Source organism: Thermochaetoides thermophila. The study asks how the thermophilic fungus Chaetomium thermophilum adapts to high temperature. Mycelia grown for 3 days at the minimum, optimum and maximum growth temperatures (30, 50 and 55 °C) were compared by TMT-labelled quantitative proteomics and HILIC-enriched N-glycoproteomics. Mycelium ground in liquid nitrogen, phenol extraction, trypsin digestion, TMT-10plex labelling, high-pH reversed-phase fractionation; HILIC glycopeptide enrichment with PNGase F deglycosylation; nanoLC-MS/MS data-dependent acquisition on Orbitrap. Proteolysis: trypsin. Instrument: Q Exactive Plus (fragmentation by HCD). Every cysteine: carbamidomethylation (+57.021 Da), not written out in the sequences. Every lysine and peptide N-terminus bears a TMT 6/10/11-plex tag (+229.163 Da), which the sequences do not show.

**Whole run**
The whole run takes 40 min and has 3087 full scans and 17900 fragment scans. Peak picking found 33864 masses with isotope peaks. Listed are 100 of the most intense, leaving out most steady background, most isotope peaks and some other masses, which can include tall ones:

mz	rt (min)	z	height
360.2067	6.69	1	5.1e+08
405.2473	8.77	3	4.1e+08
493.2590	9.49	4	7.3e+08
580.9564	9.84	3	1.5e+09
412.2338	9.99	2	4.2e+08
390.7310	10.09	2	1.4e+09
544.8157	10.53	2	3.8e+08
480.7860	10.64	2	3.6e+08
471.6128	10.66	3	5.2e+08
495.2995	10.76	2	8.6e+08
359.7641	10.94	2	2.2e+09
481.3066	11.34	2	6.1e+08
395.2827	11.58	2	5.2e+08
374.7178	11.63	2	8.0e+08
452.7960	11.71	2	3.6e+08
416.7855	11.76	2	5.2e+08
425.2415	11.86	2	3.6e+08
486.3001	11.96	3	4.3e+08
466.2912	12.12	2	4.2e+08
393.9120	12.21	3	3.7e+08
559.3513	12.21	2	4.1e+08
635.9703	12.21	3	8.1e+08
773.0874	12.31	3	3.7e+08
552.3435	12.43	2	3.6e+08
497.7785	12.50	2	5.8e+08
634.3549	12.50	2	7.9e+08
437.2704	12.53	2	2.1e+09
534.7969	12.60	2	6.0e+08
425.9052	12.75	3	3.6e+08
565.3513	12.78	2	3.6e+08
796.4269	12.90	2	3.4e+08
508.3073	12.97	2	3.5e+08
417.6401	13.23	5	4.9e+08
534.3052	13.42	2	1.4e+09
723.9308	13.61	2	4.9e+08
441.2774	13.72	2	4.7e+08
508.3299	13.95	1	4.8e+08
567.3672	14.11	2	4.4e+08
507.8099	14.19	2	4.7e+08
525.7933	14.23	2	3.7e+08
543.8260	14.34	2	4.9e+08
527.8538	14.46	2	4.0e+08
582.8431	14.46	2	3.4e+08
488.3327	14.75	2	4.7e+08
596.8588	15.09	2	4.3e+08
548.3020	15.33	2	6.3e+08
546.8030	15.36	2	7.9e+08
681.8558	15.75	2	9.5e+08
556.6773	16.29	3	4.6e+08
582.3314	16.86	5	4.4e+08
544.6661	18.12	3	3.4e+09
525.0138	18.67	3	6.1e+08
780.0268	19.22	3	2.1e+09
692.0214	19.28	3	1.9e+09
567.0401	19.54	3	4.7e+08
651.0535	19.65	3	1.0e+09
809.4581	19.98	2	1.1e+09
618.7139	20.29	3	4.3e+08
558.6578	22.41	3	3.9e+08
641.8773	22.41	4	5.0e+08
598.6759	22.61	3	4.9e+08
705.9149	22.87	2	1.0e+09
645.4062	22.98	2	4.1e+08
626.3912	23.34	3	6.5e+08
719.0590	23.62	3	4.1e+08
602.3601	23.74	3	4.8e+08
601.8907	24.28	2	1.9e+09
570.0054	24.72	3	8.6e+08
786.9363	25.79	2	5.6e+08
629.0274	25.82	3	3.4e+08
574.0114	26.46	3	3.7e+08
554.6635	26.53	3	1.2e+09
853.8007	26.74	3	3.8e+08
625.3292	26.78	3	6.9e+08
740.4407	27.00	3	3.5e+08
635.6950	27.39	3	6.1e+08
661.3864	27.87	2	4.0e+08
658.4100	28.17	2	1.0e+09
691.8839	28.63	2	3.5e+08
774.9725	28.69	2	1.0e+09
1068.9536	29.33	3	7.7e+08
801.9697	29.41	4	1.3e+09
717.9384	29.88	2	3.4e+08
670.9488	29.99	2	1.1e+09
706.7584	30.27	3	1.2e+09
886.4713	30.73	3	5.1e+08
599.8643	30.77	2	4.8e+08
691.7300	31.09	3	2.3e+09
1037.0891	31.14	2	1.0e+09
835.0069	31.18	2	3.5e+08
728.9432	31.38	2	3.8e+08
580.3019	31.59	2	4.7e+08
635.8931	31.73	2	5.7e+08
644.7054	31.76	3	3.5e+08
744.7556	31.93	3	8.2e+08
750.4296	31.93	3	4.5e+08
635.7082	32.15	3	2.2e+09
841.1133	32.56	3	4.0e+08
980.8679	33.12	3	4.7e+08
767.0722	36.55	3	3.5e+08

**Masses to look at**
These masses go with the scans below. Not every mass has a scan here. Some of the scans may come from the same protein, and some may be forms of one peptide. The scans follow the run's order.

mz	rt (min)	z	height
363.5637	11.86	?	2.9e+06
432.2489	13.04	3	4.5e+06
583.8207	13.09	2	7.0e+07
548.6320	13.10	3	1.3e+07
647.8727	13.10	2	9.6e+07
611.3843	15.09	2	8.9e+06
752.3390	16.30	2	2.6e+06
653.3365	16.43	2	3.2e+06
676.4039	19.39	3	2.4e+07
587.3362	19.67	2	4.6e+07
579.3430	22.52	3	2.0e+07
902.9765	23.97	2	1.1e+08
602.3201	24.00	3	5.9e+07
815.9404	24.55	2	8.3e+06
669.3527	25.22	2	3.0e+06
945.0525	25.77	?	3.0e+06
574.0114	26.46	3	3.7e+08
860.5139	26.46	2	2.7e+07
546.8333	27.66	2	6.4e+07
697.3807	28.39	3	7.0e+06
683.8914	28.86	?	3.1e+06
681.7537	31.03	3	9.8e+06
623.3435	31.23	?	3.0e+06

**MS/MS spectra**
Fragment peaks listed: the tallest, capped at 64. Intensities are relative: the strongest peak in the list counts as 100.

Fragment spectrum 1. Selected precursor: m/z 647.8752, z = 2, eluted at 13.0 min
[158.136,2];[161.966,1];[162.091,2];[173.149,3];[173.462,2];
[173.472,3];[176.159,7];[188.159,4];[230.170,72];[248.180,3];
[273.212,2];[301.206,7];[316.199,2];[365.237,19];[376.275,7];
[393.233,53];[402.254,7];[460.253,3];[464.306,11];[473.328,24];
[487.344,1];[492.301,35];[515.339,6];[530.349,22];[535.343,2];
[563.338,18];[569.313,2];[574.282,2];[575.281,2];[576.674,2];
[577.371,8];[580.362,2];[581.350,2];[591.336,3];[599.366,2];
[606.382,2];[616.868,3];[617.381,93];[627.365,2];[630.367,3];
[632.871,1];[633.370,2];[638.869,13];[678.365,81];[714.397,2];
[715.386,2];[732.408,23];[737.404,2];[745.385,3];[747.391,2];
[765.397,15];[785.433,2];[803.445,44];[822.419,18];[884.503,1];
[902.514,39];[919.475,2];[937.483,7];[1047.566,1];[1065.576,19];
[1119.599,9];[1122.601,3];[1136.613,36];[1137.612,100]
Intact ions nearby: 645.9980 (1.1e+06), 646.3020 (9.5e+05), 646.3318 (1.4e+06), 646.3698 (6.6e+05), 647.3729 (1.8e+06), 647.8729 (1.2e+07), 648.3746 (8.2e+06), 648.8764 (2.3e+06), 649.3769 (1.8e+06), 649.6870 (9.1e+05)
Peaks accounted for: y1 +K 376.275; y2 +P 473.328; y3 +G 530.349; y4 +S 617.381; y5 +D 732.408; y6 +A 803.445; y7 +V 902.514; b1 +Y 393.233; b2 +V 492.301; b3 +A 563.338; b4 +D 678.365; b5 +S 765.397; b6 +G 822.419; b7 +P 919.475; y4-18 599.366; y5-18 714.397; y5-17 715.386; y6-18 785.433; y7-18 884.503; b5-18 747.391; a1 365.237; a2 464.306; a3 535.343; a5 737.404; parent-18^2 638.869; cleaved tag 230.170
Best match: YVADSGPK
Assignment confidence: 99%

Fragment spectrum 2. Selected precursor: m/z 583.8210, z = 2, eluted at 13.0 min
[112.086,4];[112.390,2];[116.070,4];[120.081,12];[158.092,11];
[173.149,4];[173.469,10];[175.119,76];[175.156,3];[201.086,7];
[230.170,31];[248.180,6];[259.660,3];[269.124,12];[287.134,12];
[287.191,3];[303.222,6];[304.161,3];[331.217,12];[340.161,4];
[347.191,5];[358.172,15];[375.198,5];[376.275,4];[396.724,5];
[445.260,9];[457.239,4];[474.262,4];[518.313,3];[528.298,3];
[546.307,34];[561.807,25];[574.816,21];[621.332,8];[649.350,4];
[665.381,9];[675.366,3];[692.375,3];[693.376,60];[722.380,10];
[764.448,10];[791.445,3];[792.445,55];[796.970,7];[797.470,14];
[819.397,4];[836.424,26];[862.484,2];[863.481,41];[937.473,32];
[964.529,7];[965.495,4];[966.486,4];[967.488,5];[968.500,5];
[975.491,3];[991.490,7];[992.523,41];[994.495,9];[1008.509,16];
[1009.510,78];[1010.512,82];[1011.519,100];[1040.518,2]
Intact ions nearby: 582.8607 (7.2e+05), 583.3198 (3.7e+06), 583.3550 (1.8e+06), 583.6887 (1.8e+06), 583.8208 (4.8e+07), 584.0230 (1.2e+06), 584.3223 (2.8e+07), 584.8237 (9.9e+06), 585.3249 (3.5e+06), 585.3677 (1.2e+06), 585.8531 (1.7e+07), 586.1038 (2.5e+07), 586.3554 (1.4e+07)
Peaks accounted for: y1 +R 175.119; y2 +E 304.161; y3 +A 375.198; y4 +V 474.262; y5 +F 621.332; y6 +T 722.380; y7 +N 836.424; b1 +T 331.217; b2 +N 445.260; b3 +T 546.307; b4 +F 693.376; b5 +V 792.445; b6 +A 863.481; b7 +E 992.523; y1-17 158.092; y2-17 287.134; y3-17 358.172; y4-17 457.239; y7-17 819.397; b3-18 528.298; b4-18 675.366; b7-17 975.491; a1 303.222; a3 518.313; a4 665.381; a5 764.448; a7 964.529; parent-18^2 574.816; int(AE) 201.086; immonium R-17 112.086; immonium F 120.081; cleaved tag 230.170
Best match: TNTFVAER
Assignment confidence: 99%

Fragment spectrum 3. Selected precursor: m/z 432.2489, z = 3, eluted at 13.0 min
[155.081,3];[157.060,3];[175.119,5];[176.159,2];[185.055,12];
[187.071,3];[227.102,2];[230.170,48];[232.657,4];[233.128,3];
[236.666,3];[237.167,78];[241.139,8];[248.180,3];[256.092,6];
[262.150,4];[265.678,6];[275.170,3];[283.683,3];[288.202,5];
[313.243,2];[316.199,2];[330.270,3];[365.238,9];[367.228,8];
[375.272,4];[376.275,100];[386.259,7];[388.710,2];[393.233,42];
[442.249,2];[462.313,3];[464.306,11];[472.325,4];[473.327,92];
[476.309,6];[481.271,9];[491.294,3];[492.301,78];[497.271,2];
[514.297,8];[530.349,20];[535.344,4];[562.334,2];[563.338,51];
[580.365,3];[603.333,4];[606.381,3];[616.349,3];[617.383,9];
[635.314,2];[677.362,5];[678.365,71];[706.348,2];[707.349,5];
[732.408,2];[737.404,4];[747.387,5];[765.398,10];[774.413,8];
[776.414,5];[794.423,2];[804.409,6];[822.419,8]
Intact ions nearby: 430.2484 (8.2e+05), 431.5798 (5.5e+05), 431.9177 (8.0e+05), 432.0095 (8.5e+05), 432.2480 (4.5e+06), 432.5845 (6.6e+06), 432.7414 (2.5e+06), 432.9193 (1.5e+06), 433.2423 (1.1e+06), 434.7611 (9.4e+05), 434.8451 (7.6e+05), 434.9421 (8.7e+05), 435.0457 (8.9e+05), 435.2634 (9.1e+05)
Same neutral mass as scan 1, in a different charge state and at about the same time. Shared peaks include that scan's b4, b5, b6, y1, y2, y3, y4 and y5.
Peaks accounted for: y1 +K 376.275; y2 +P 473.327; y2^2 237.167; y3 +G 530.349; y3^2 265.678; y4 +S 617.383; y5 +D 732.408; b1 +Y 393.233; b2 +V 492.301; b3 +A 563.338; b4 +D 678.365; b5 +S 765.398; b6 +G 822.419; b5-18 747.387; b6-18 804.409; a1 365.238; a2 464.306; a3 535.344; a5 737.404; a6 794.423; int(GP) 155.081; int(AD) 187.071; cleaved tag 230.170
Best match: YVADSGPK
Assignment confidence: 99%

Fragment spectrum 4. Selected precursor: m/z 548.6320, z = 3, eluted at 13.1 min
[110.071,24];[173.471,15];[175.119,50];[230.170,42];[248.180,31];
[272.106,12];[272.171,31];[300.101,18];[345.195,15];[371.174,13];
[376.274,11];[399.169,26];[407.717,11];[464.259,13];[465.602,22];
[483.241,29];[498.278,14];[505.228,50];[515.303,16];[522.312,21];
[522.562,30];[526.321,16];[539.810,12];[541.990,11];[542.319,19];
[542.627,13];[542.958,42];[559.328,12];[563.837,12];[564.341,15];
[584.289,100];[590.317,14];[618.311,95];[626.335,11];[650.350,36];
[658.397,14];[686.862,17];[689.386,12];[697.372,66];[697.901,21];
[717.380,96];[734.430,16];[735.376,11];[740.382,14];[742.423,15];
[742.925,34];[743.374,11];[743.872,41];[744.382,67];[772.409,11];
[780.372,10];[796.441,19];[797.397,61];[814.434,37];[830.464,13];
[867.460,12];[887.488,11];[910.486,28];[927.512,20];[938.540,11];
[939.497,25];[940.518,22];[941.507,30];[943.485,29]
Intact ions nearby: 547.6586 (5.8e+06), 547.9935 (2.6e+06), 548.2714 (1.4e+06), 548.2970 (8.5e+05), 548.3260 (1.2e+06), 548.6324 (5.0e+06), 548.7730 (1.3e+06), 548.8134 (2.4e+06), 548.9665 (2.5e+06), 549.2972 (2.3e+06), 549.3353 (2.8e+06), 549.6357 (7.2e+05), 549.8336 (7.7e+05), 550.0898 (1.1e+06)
Peaks accounted for: y1 +R 175.119; y2 +P 272.171; y4 +SR 515.303; y7 +GNQ 814.434; y7^2 407.717; y8 +I 927.512; y8^2 464.259; y11^2 +CLV 650.350; b1 +D 345.195; b2 +C 505.228; b3 +L 618.311; b4 +V 717.380; b5 +I 830.464; b6 +G 887.488; b10^2 686.862; y4-17 498.278; y5-17 626.335; y6-17 740.382; y7-17 797.397; y8-17 910.486; a3 590.317; a4 689.386; parent-18^3 542.627; parent-17^3 542.958; cleaved tag 230.170
Best match: DCLVIGNQSRPR
Assignment confidence: 99%

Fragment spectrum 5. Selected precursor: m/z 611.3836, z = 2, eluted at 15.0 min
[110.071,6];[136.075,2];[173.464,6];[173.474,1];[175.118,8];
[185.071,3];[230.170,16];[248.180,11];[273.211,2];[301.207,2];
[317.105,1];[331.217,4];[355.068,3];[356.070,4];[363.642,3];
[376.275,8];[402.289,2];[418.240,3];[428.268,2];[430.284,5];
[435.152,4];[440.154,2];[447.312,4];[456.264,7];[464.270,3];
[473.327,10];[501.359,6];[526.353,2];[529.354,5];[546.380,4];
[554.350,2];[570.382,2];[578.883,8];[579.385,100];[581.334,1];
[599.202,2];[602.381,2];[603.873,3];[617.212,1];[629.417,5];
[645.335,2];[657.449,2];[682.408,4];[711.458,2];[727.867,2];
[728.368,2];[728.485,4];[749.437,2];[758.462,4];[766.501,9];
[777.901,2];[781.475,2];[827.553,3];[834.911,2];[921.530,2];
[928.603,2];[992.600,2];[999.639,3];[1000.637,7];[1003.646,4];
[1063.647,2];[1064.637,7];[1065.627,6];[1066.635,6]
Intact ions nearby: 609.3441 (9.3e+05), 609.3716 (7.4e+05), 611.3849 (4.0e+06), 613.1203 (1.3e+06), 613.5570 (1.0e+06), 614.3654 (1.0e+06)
Peaks accounted for: y1 +K 376.275; y2 +A 447.312; y3 +V 546.380; b1 +T 331.217; b2 +V 430.284; b3 +V 529.354; y4-64 629.417; y5-64 728.485; y6-64 827.553; b5-64 711.458; a2 402.289; a3 501.359; parent-64^2 579.385; parent-18^2 602.381; cleaved tag 230.170
Best match: TVVM[Oxidation]VAK
Assignment confidence: 90%

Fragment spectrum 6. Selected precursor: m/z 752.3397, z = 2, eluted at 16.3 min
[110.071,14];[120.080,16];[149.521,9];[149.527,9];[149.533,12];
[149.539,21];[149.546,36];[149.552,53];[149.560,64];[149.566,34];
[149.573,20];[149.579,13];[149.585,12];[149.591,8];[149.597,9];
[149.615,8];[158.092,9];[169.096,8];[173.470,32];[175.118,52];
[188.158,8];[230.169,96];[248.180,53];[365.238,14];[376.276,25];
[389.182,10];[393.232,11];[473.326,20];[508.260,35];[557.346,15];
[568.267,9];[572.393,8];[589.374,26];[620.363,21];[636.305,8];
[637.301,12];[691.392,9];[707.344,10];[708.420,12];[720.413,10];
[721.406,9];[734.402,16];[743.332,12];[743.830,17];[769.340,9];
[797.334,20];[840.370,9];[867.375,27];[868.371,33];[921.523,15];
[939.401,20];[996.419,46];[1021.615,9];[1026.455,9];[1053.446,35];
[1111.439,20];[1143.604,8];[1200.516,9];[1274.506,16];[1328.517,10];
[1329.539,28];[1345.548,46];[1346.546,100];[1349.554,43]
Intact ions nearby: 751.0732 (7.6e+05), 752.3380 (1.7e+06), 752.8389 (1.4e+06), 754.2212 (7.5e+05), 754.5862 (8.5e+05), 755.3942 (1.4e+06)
Peaks accounted for: y1 +R 175.118; y5 636.305; y6 +A 707.344; y7 +C 867.375; y8 +Q[Deamidated] 996.419; y9 +D 1111.439; b1 +Y 393.232; b2 +D 508.260; b3 +Q[Deamidated] 637.301; b4 +C 797.334; b5 +A 868.371; b6 +A 939.401; b7 +N 1053.446; b8 +F 1200.516; y1-17 158.092; a1 365.238; a4 769.340; a5 840.370; parent-18^2 743.332; parent-17^2 743.830; immonium F 120.080; cleaved tag 230.169
Best match: YDQ[Deamidated]CAANFER
Assignment confidence: 99%

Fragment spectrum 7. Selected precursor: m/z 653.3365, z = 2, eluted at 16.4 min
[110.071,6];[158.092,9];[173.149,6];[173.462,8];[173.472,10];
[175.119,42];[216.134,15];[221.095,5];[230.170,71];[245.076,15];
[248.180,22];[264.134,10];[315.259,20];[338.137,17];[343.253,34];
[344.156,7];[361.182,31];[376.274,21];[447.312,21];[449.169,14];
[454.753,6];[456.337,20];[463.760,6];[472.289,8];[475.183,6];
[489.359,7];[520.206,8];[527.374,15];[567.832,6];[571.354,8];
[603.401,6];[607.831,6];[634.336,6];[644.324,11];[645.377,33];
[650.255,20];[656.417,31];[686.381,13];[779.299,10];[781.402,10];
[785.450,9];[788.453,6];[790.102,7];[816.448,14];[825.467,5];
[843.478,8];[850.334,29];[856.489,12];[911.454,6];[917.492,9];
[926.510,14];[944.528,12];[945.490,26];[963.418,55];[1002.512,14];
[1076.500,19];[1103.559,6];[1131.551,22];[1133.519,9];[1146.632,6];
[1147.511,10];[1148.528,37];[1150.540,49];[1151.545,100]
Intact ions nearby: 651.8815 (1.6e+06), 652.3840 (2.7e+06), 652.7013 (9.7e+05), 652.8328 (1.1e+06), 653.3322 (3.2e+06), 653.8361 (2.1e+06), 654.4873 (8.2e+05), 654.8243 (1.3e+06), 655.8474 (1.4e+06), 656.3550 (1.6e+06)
Peaks accounted for: y1 +R 175.119; y3 +GE 361.182; y5 +CE 650.255; y6 +E 779.299; y7 +A 850.334; y8 +L 963.418; b1 +L 343.253; b2 +L 456.337; b3 +A 527.374; b4 +E 656.417; b5 +C 816.448; b6 +E 945.490; b7 +G 1002.512; b8 +E 1131.551; y1-17 158.092; y3-17 344.156; a1 315.259; a5 788.453; a6 917.492; a8 1103.559; parent-18^2 644.324; cleaved tag 230.170
Best match: LLAECEGER
Assignment confidence: 99%

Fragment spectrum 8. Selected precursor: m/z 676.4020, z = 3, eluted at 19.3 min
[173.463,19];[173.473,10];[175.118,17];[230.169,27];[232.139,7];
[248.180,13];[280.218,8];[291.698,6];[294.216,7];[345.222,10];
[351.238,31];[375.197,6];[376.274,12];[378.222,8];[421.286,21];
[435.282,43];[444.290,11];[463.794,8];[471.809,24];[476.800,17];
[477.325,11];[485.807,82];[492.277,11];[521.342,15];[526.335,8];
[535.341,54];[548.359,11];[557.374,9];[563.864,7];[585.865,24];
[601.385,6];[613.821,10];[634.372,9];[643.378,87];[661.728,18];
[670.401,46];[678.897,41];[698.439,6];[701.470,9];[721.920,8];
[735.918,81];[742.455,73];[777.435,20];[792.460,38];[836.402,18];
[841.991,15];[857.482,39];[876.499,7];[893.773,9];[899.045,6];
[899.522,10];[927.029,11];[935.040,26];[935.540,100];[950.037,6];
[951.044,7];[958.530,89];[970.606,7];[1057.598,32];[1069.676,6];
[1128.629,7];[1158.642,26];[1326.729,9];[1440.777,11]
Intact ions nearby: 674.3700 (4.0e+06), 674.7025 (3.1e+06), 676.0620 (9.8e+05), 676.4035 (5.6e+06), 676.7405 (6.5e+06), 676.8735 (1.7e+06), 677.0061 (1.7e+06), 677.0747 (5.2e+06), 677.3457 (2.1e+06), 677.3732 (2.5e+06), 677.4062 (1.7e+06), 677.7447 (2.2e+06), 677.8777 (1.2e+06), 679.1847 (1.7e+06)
Peaks accounted for: y1 +R 175.118; y2 +G 232.139; y3 +L 345.222; y4 +V 444.290; y5 +L 557.374; y7 +AN 742.455; y8 +D 857.482; y9 +T 958.530; y10 +V 1057.598; y11 +T 1158.642; y13 +PA 1326.729; y15 +GG 1440.777; b1^2 +K 294.216; b3 +GG 701.470; b3^2 351.238; b5^2 +PA 435.282; b6 +T 970.606; b6^2 485.807; b7 +V 1069.676; b7^2 535.341; b8^2 +T 585.865; b9^2 +D 643.378; b10^2 +A 678.897; b11^2 +N 735.918; b12^2 +L 792.460; b13^2 +V 841.991; b6-18^2 476.800; b7-18^2 526.335; b9-18^2 634.372; parent-18^3 670.401; cleaved tag 230.169
Best match: KGGPATVTDANLVLGR
Assignment confidence: 99%

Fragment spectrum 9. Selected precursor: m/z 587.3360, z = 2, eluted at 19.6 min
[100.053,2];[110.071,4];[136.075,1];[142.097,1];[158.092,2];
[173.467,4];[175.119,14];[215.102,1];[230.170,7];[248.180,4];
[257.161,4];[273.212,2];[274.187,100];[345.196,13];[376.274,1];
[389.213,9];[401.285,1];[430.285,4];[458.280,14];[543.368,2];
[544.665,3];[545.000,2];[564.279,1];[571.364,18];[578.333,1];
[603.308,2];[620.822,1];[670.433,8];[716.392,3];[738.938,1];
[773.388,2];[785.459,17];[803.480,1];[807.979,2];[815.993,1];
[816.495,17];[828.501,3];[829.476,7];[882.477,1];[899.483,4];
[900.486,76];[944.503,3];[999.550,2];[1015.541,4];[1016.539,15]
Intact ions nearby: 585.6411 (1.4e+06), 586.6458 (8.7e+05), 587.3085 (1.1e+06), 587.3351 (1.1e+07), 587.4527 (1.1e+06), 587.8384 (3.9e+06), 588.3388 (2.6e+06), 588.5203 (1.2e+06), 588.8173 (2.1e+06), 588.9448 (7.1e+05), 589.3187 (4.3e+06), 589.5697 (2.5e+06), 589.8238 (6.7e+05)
Peaks accounted for: y1 +R 175.119; y2 +V 274.187; y3 +D 389.213; y5 +VD 603.308; y6 +I 716.392; y7 +I 829.476; b1 +D 345.196; b2 +I 458.280; b3 +I 571.364; b4 +V 670.433; b5 +D 785.459; b6 +D 900.486; b7 +V 999.550; y1-17 158.092; y2-17 257.161; b6-18 882.477; a2 430.285; a3 543.368; parent-18^2 578.333; int(VD) 215.102; cleaved tag 230.170
Best match: DIIVDDVR
Assignment confidence: 99%

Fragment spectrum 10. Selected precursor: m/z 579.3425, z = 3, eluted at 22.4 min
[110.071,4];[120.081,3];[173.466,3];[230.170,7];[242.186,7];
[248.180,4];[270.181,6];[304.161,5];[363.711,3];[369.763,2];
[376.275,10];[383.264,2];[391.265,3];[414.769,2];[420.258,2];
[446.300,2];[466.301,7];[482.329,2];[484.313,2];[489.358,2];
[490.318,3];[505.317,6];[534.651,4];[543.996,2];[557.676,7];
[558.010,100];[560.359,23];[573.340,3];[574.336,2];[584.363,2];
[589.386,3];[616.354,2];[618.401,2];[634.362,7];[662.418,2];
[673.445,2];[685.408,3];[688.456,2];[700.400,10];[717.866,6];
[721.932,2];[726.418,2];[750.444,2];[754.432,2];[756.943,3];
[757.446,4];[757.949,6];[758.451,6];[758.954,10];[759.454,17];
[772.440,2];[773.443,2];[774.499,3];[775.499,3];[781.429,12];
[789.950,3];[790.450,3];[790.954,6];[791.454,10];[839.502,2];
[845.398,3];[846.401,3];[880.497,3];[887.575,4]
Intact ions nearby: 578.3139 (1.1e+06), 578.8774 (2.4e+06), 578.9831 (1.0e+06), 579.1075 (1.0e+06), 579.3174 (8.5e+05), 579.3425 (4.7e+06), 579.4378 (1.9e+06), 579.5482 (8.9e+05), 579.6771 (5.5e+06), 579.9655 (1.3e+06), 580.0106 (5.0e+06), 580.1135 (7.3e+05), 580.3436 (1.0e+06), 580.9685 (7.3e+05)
Peaks accounted for: y1 +K 376.275; y2 +E 505.317; y3 +E 634.362; y4 +F 781.429; y5 +V 880.497; b8^2 616.354; b2-17 482.329; b4-17 726.418; b4-17^2 363.711; b5-17 839.502; parent-64^3 558.010; parent-18^3 573.340; immonium F 120.081; cleaved tag 230.170
Best match: LRPM[Oxidation]LVFEEK
Assignment confidence: 99%

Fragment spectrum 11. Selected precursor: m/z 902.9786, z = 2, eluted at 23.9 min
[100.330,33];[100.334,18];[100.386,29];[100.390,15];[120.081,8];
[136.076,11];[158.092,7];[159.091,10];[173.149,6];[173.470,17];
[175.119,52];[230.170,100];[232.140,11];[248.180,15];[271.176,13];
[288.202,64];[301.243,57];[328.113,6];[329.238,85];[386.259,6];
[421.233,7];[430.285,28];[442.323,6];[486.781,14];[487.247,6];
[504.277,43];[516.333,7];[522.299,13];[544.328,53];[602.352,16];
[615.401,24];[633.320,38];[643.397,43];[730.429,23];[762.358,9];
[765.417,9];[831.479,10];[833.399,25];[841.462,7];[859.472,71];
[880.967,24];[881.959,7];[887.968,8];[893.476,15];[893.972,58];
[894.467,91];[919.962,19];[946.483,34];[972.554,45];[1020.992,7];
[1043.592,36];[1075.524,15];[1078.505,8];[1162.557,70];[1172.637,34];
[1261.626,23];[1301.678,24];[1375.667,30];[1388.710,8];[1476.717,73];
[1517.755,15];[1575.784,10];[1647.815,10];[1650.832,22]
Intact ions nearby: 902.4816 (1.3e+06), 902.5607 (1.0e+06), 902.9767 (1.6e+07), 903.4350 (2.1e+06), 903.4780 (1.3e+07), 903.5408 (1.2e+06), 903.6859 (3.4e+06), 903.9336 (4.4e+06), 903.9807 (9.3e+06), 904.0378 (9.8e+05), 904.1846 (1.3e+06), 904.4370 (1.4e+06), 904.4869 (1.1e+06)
Peaks accounted for: y1 +R 175.119; y2 +L 288.202; y4 +SE 504.277; y5 +E 633.320; y6 +E 762.358; y7 +A 833.399; y8 +L 946.483; y9 +E 1075.524; y10 +S 1162.557; y11 +V 1261.626; y12 +N 1375.667; y13 +T 1476.717; b1 +V 329.238; b2 +T 430.285; b3 +N 544.328; b4 +V 643.397; b5 +S 730.429; b6 +E 859.472; b7 +L 972.554; b8 +A 1043.592; b9 +E 1172.637; b10 +E 1301.678; b11 +S 1388.710; b12 +E 1517.755; y1-17 158.092; y2-17 271.176; y4-17 487.247; b6-18 841.462; a1 301.243; a3 516.333; a4 615.401; a6 831.479; parent-18^2 893.972; parent-17^2 894.467; cleaved tag 230.170
Best match: VTNVSELAEESELR
Assignment confidence: 99%

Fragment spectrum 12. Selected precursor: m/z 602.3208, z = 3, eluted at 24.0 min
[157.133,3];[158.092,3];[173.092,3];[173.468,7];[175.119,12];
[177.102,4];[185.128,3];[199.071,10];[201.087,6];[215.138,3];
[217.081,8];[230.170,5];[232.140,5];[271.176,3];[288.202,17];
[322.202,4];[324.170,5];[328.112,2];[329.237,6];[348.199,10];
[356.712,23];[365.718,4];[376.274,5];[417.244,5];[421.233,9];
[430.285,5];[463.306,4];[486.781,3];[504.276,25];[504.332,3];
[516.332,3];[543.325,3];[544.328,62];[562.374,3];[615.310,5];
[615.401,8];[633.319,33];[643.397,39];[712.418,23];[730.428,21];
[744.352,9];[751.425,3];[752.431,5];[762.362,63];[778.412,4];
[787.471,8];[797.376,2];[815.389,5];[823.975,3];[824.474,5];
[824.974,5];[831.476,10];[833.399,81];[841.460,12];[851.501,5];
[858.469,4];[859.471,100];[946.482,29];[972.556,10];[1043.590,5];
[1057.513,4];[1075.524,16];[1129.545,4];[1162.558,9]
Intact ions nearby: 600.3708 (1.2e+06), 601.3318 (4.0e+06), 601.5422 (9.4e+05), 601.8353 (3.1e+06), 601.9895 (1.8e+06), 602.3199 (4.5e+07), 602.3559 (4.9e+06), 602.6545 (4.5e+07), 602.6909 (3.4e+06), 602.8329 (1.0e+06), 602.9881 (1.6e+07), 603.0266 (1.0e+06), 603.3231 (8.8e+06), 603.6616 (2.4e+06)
Same neutral mass as scan 11, at another charge and at about the same time. The peaks in common include that scan's y2, y4, y5, y6, y7, y8, y9 and y10.
Peaks accounted for: y1 +R 175.119; y2 +L 288.202; y3 +E 417.244; y4 +S 504.276; y5 +E 633.319; y6 +E 762.362; y7 +A 833.399; y8 +L 946.482; y9 +E 1075.524; y10 +S 1162.558; b1 +V 329.237; b2 +T 430.285; b3 +N 544.328; b4 +V 643.397; b5 +S 730.428; b6 +E 859.471; b7 +L 972.556; b8 +A 1043.590; y1-17 158.092; y2-17 271.176; y5-18 615.310; y6-18 744.352; y7-18 815.389; y9-18 1057.513; b5-18 712.418; b6-18 841.460; a3 516.332; a4 615.401; a6 831.476; int(LA-28) 157.133; int(AE-28) 173.092; int(LA) 185.128; int(SE-18) 199.071; int(AE) 201.087; int(SE) 217.081; cleaved tag 230.170
Best match: VTNVSELAEESELR
Assignment confidence: 99%

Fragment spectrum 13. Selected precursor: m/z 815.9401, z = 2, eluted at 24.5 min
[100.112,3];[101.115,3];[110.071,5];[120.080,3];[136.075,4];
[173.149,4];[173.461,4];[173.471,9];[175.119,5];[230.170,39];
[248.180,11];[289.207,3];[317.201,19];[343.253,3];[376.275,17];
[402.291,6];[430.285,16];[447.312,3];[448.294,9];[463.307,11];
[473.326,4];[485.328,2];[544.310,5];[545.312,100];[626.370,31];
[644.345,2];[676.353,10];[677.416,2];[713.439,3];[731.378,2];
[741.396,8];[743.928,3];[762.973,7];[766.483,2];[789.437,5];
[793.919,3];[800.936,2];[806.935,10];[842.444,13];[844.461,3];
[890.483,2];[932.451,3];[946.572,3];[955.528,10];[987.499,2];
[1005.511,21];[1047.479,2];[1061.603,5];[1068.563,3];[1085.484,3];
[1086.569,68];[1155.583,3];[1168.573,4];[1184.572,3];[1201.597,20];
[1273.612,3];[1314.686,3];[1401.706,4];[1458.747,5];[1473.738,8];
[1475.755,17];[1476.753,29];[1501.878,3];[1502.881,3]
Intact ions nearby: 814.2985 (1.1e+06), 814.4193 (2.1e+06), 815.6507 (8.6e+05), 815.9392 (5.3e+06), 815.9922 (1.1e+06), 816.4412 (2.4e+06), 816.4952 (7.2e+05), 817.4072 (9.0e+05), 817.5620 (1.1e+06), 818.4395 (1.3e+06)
Peaks accounted for: y1 +K 376.275; y2 +S 463.307; y3 +Y 626.370; y4 +D 741.396; y5 +T 842.444; y6 +L 955.528; y7 +M 1086.569; y8 +N[Deamidated] 1201.597; y9 +L 1314.686; b1 +S 317.201; b2 +L 430.285; b3 +N[Deamidated] 545.312; b4 +M 676.353; b5 +L 789.437; b6 +T 890.483; b7 +D 1005.511; b8 +Y 1168.573; y7-18 1068.563; y8-17 1184.572; b7-18 987.499; a1 289.207; a2 402.291; parent-18^2 806.935; immonium Y 136.075; cleaved tag 230.170
Best match: SLN[Deamidated]MLTDYSK
Assignment confidence: 99%

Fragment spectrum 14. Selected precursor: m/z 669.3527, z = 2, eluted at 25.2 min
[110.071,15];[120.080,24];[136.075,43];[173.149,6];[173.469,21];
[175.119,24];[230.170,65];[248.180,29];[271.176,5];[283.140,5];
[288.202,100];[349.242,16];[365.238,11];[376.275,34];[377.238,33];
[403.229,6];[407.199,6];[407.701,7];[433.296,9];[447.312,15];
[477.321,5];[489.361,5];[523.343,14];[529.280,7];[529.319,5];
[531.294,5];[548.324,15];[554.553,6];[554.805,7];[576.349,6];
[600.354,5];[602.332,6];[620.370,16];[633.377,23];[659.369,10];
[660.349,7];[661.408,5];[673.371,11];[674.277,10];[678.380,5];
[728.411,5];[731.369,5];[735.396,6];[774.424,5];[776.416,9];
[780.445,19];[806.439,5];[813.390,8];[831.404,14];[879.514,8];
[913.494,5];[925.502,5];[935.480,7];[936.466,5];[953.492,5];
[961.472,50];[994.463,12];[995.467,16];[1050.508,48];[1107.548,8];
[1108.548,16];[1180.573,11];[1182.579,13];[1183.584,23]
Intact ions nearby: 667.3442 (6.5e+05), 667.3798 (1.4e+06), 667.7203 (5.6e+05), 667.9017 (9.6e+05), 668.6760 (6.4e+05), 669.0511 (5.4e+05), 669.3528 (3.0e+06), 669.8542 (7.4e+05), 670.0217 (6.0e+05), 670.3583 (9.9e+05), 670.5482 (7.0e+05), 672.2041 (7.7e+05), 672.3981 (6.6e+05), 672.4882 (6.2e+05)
Peaks accounted for: y1 +R 175.119; y2 +L 288.202; y3 +N[Deamidated] 403.229; y8 961.472; b1 +F 377.238; b4 +PGQ 659.369; b5 +F 806.439; b6 +E 935.480; b7 +N[Deamidated] 1050.508; y2-17 271.176; a1 349.242; parent-18^2 660.349; int(PGQ) 283.140; int(PGQFEN[Deamidated]) 674.277; immonium F 120.080; cleaved tag 230.170
Best match: FPGQFEN[Deamidated]LR
Assignment confidence: 99%

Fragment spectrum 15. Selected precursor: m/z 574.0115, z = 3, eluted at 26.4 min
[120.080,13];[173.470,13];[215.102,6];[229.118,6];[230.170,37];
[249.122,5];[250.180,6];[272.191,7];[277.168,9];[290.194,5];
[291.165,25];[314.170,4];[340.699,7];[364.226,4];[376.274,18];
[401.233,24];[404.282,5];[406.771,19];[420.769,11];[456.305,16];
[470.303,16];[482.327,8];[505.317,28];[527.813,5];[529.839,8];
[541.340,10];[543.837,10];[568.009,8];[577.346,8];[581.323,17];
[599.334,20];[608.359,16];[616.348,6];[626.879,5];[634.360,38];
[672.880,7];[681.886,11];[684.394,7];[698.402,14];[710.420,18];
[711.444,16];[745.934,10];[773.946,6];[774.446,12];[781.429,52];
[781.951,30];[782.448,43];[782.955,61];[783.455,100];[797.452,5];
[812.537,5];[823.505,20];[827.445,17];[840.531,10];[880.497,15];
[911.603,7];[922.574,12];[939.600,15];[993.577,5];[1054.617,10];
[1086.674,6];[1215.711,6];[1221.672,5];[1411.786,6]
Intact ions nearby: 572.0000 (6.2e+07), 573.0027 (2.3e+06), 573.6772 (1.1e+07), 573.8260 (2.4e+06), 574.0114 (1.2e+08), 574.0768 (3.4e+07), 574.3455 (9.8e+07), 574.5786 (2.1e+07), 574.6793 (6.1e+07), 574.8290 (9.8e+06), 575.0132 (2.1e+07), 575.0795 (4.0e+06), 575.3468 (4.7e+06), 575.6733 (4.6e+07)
Compared with scan 10, the neutral mass is about 15.99 Da lighter. The peaks in common include scan 10's y1, y2, y3, y4 and y5. Shifted by that mass, divided by the ion's charge: that scan's b8^2 to 608.359.
Peaks accounted for: y1 +K 376.274; y2 +E 505.317; y3 +E 634.360; y4 +F 781.429; y5 +V 880.497; y6 +L 993.577; y8 +PM 1221.672; b2^2 +LR 250.180; b4^2 +PM 364.226; b5 +L 840.531; b5^2 420.769; b6 +V 939.600; b6^2 470.303; b7 +F 1086.674; b7^2 543.837; b8 +E 1215.711; b8^2 608.359; b9^2 +E 672.880; y3-18 616.348; b2-17 482.327; b3-17^2 290.194; b4-17 710.420; b5-17 823.505; b6-17 922.574; a5 812.537; a6 911.603; parent-18^3 568.009; immonium F 120.080; cleaved tag 230.170
Best match: LRPMLVFEEK
Assignment confidence: 99%

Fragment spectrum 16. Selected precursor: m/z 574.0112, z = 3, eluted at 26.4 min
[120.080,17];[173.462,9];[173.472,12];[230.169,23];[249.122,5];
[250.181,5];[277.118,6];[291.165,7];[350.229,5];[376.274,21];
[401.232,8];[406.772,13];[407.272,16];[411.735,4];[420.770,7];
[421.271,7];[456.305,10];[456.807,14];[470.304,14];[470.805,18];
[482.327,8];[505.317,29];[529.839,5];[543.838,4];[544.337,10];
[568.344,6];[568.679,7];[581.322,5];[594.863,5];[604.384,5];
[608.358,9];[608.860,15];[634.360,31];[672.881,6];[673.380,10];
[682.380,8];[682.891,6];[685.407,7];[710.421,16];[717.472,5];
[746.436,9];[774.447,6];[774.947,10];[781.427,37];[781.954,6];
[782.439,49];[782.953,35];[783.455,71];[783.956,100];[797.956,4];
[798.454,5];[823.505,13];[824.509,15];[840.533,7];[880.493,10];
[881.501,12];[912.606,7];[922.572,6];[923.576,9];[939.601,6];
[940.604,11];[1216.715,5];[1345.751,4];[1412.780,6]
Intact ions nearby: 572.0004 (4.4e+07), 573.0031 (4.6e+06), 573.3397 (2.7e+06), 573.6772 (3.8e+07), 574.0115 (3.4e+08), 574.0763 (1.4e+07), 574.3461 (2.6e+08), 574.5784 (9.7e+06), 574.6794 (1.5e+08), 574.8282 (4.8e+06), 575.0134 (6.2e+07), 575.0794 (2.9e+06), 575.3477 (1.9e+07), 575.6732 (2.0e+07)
Same precursor as scan 15 and at about the same time. Shared peaks include that scan's b7^2, b8^2, b9^2, y1, y2, y3, y4 and y5.
Peaks accounted for: y1 +K 376.274; y2 +E 505.317; y3 +E 634.360; y4 +F 781.427; y5 +V 880.493; b2^2 +LR 250.181; b5 +PML 840.533; b5^2 420.770; b6 +V 939.601; b6^2 470.304; b7^2 +F 543.838; b8^2 +E 608.358; b9^2 +E 672.881; b2-17 482.327; b4-17 710.421; b5-17 823.505; b6-17 922.572; immonium F 120.080; cleaved tag 230.169
Best match: LRPMLVFEEK
Assignment confidence: 99%

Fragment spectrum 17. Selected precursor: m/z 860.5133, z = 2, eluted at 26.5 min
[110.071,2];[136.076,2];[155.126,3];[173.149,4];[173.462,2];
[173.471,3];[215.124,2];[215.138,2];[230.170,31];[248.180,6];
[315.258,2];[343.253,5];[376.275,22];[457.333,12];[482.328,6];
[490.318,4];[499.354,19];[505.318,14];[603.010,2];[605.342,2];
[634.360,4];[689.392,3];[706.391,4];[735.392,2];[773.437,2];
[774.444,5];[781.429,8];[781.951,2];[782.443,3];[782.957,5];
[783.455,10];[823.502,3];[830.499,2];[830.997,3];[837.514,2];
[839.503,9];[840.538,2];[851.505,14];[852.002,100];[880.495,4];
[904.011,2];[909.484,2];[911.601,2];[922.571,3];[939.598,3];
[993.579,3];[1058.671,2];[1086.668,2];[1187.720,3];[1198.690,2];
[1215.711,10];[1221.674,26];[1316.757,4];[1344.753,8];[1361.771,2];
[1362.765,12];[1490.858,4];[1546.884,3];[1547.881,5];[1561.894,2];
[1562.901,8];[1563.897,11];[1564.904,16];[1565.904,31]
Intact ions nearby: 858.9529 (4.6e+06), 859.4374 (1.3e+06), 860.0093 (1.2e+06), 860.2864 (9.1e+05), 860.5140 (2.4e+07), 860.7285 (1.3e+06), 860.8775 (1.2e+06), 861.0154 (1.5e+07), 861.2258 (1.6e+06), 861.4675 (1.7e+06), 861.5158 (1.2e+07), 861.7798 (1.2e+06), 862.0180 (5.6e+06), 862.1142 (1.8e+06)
The same neutral mass as scan 16, in a different charge state and at about the same time. Shared peaks include that scan's b5, b6, y1, y2, y3, y4 and y5.
Peaks accounted for: y1 +K 376.275; y2 +E 505.318; y3 +E 634.360; y4 +F 781.429; y5 +V 880.495; y6 +L 993.579; y8 +PM 1221.674; y9^2 +R 689.392; b1 +L 343.253; b2 +R 499.354; b5 +PML 840.538; b6 +V 939.598; b7 +F 1086.668; b8 +E 1215.711; b9 +E 1344.753; b2-17 482.328; b5-17 823.502; b6-17 922.571; b8-17 1198.690; a1 315.258; a6 911.601; a7 1058.671; a8 1187.720; a9 1316.757; parent-18^2 851.505; parent-17^2 852.002; cleaved tag 230.170
Best match: LRPMLVFEEK
Assignment confidence: 99%

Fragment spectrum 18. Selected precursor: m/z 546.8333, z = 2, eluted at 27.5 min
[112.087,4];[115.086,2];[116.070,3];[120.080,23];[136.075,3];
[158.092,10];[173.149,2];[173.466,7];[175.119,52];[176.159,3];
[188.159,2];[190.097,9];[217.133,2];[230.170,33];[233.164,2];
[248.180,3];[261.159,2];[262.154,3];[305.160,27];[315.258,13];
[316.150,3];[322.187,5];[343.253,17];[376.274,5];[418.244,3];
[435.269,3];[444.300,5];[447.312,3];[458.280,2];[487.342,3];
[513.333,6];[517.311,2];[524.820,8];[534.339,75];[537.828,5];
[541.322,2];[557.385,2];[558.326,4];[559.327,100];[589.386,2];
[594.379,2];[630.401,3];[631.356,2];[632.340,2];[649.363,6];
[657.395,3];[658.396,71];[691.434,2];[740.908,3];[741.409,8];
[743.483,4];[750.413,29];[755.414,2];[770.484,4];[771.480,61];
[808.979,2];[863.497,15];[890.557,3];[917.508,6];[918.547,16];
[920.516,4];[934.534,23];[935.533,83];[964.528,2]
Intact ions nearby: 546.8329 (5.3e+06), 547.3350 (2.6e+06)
Peaks accounted for: y1 +R 175.119; y2 +F 322.187; y3 +I 435.269; y4 +V 534.339; y5 +D 649.363; y6 +T 750.413; b1 +I 343.253; b2 +T 444.300; b3 +D 559.327; b4 +V 658.396; b5 +I 771.480; b6 +F 918.547; y1-17 158.092; y2-17 305.160; y3-17 418.244; y4-17 517.311; y5-18 631.356; y5-17 632.340; b3-18 541.322; a1 315.258; a4 630.401; a5 743.483; a6 890.557; parent-18^2 537.828; int(IF-28) 233.164; int(IF) 261.159; int(TDV) 316.150; immonium R-17 112.087; immonium F 120.080; cleaved tag 230.170
Best match: ITDVIFR
Assignment confidence: 95%

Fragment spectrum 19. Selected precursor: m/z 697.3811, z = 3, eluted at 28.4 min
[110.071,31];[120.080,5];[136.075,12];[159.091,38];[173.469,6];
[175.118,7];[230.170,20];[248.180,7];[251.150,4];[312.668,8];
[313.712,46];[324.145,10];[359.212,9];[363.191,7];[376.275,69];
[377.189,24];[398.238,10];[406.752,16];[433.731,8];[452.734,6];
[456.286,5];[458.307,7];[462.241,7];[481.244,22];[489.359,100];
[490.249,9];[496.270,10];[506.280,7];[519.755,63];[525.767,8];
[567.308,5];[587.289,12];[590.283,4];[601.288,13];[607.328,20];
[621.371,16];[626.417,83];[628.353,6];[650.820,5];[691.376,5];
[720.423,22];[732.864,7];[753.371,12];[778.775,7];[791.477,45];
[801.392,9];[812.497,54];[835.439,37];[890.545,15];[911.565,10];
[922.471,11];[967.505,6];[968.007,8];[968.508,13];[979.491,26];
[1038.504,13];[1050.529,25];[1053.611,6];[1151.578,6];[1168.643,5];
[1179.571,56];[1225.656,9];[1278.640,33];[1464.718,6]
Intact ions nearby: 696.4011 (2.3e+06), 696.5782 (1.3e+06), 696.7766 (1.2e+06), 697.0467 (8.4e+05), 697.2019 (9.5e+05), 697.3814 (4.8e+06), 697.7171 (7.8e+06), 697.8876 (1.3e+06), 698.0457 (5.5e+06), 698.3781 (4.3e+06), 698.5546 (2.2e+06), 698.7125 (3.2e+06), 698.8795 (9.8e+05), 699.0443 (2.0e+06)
Peaks accounted for: y1 +K 376.275; y2 +L 489.359; y3 +H 626.417; y3^2 313.712; y4 +W 812.497; y4^2 406.752; y5 +V 911.565; y5^2 456.286; y9^2 628.353; b1 +E 359.212; b2 +F 506.280; b3 +T 607.328; b5 +ID 835.439; b6 +S 922.471; b7 +G 979.491; b8 +A 1050.529; b9 +E 1179.571; b10 +V 1278.640; b11 +W 1464.718; b12^2 +H 801.392; y4-17^2 398.238; a9 1151.578; parent-18^3 691.376; int(HL) 251.150; int(WH) 324.145; immonium H 110.071; immonium F 120.080; immonium W 159.091; cleaved tag 230.170
Best match: EFTIDSGAEVWHLK
Assignment confidence: 99%

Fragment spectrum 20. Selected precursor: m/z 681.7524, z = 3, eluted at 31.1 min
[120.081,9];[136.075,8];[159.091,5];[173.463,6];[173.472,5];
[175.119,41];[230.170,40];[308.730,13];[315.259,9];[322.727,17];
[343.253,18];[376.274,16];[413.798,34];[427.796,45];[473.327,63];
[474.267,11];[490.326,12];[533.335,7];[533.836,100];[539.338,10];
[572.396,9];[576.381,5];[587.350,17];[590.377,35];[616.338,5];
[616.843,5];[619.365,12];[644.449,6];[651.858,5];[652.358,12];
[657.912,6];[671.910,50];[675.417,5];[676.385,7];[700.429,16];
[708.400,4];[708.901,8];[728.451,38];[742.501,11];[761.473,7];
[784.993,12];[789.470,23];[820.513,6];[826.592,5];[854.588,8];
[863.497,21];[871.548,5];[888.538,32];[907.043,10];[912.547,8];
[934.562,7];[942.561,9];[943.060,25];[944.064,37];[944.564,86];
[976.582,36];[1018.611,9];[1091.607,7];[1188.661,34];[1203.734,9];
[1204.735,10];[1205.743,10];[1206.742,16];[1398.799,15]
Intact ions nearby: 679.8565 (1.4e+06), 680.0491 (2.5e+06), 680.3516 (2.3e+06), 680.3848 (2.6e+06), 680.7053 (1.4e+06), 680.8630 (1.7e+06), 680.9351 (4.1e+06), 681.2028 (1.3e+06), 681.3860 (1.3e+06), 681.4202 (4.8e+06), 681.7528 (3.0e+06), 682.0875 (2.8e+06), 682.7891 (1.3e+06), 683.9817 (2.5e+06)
Peaks accounted for: y1 +R 175.119; y4 +ALD 474.267; y5 +I 587.350; y6 +L 700.429; y7 +Y 863.497; y8 +I 976.582; y9 +D 1091.607; y10 +P 1188.661; y12 +PL 1398.799; b2 +GK 644.449; b2^2 322.727; b4 +PL 854.588; b4^2 427.796; b6^2 +PD 533.836; b7^2 +I 590.377; b8^2 +Y 671.910; b9^2 +L 728.451; b10^2 +I 784.993; b11^2 +A 820.513; b13^2 +LD 934.562; a4 826.592; parent-18^3 675.417; immonium Y 136.075; cleaved tag 230.170
Best match: GKPLPDIYLIALDR with an M+1 precursor
Assignment confidence: 99%

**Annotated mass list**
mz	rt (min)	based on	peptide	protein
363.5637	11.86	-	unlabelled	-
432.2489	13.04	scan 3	YVADSGPK	Glutathione S-transferase-like protein (G0S391)
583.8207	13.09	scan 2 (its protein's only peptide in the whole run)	TNTFVAER	RNB domain-containing protein (G0S7F4) (rests on one peptide)
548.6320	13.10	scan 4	DCLVIGNQSRPR	Putative oxysterol binding protein (G0SDA8)
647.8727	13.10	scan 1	YVADSGPK	Glutathione S-transferase-like protein (G0S391)
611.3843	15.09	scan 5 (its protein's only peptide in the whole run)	TVVM[Oxidation]VAK	non-specific serine/threonine protein kinase (G0S9A6) (rests on one peptide)
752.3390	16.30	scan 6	YDQ[Deamidated]CAANFER	Glutathione S-transferase-like protein (G0S391)
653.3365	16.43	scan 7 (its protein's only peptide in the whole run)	LLAECEGER	Uncharacterized protein (G0S489) (rests on one peptide)
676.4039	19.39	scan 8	KGGPATVTDANLVLGR	Putative oxysterol binding protein (G0SDA8)
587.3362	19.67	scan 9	DIIVDDVR	Putative oxysterol binding protein (G0SDA8)
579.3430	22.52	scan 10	LRPM[Oxidation]LVFEEK	4-aminobutyrate aminotransferase (G0S677)
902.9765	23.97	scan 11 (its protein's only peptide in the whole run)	VTNVSELAEESELR	TIF35 (rests on one peptide)
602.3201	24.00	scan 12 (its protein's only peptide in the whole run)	VTNVSELAEESELR	TIF35 (rests on one peptide)
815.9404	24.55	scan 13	SLN[Deamidated]MLTDYSK	4-aminobutyrate aminotransferase (G0S677)
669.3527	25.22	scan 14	FPGQFEN[Deamidated]LR	4-aminobutyrate aminotransferase (G0S677)
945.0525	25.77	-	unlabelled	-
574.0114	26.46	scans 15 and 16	LRPMLVFEEK	4-aminobutyrate aminotransferase (G0S677)
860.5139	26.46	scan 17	LRPMLVFEEK	4-aminobutyrate aminotransferase (G0S677)
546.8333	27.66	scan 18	ITDVIFR	Putative oxysterol binding protein (G0SDA8)
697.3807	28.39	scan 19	EFTIDSGAEVWHLK	Putative oxysterol binding protein (G0SDA8)
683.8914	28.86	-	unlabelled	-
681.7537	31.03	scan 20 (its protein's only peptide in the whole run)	GKPLPDIYLIALDR with an M+1 precursor	Uncharacterized protein (G0S489) (rests on one peptide)
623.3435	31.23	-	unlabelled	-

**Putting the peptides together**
- Scans 1, 3 and 6: 2 peptides of Glutathione S-transferase-like protein (CTHT_0020140, G0S391, Chaetomium thermophilum). These scans cover residues 77-84 and 133-142 of its 222 residues.
- Scans 4, 8, 9, 18 and 19: 5 peptides of Putative oxysterol binding protein (CTHT_0051110, G0SDA8, Chaetomium thermophilum). These scans cover residues 306-319, 1144-1155, 1451-1466, 1688-1695 and 2151-2157 of its 2394 residues.
- Scans 7 and 20: 2 peptides of Uncharacterized protein (CTHT_0031120, G0S489, Chaetomium thermophilum). These scans cover residues 38-46 and 210-223 of its 340 residues.
- Scans 10, 13, 14, 15, 16 and 17: 3 peptides of 4-aminobutyrate aminotransferase (CTHT_0025770, G0S677, Chaetomium thermophilum). These scans cover residues 78-87, 434-442 and 481-490 of its 506 residues.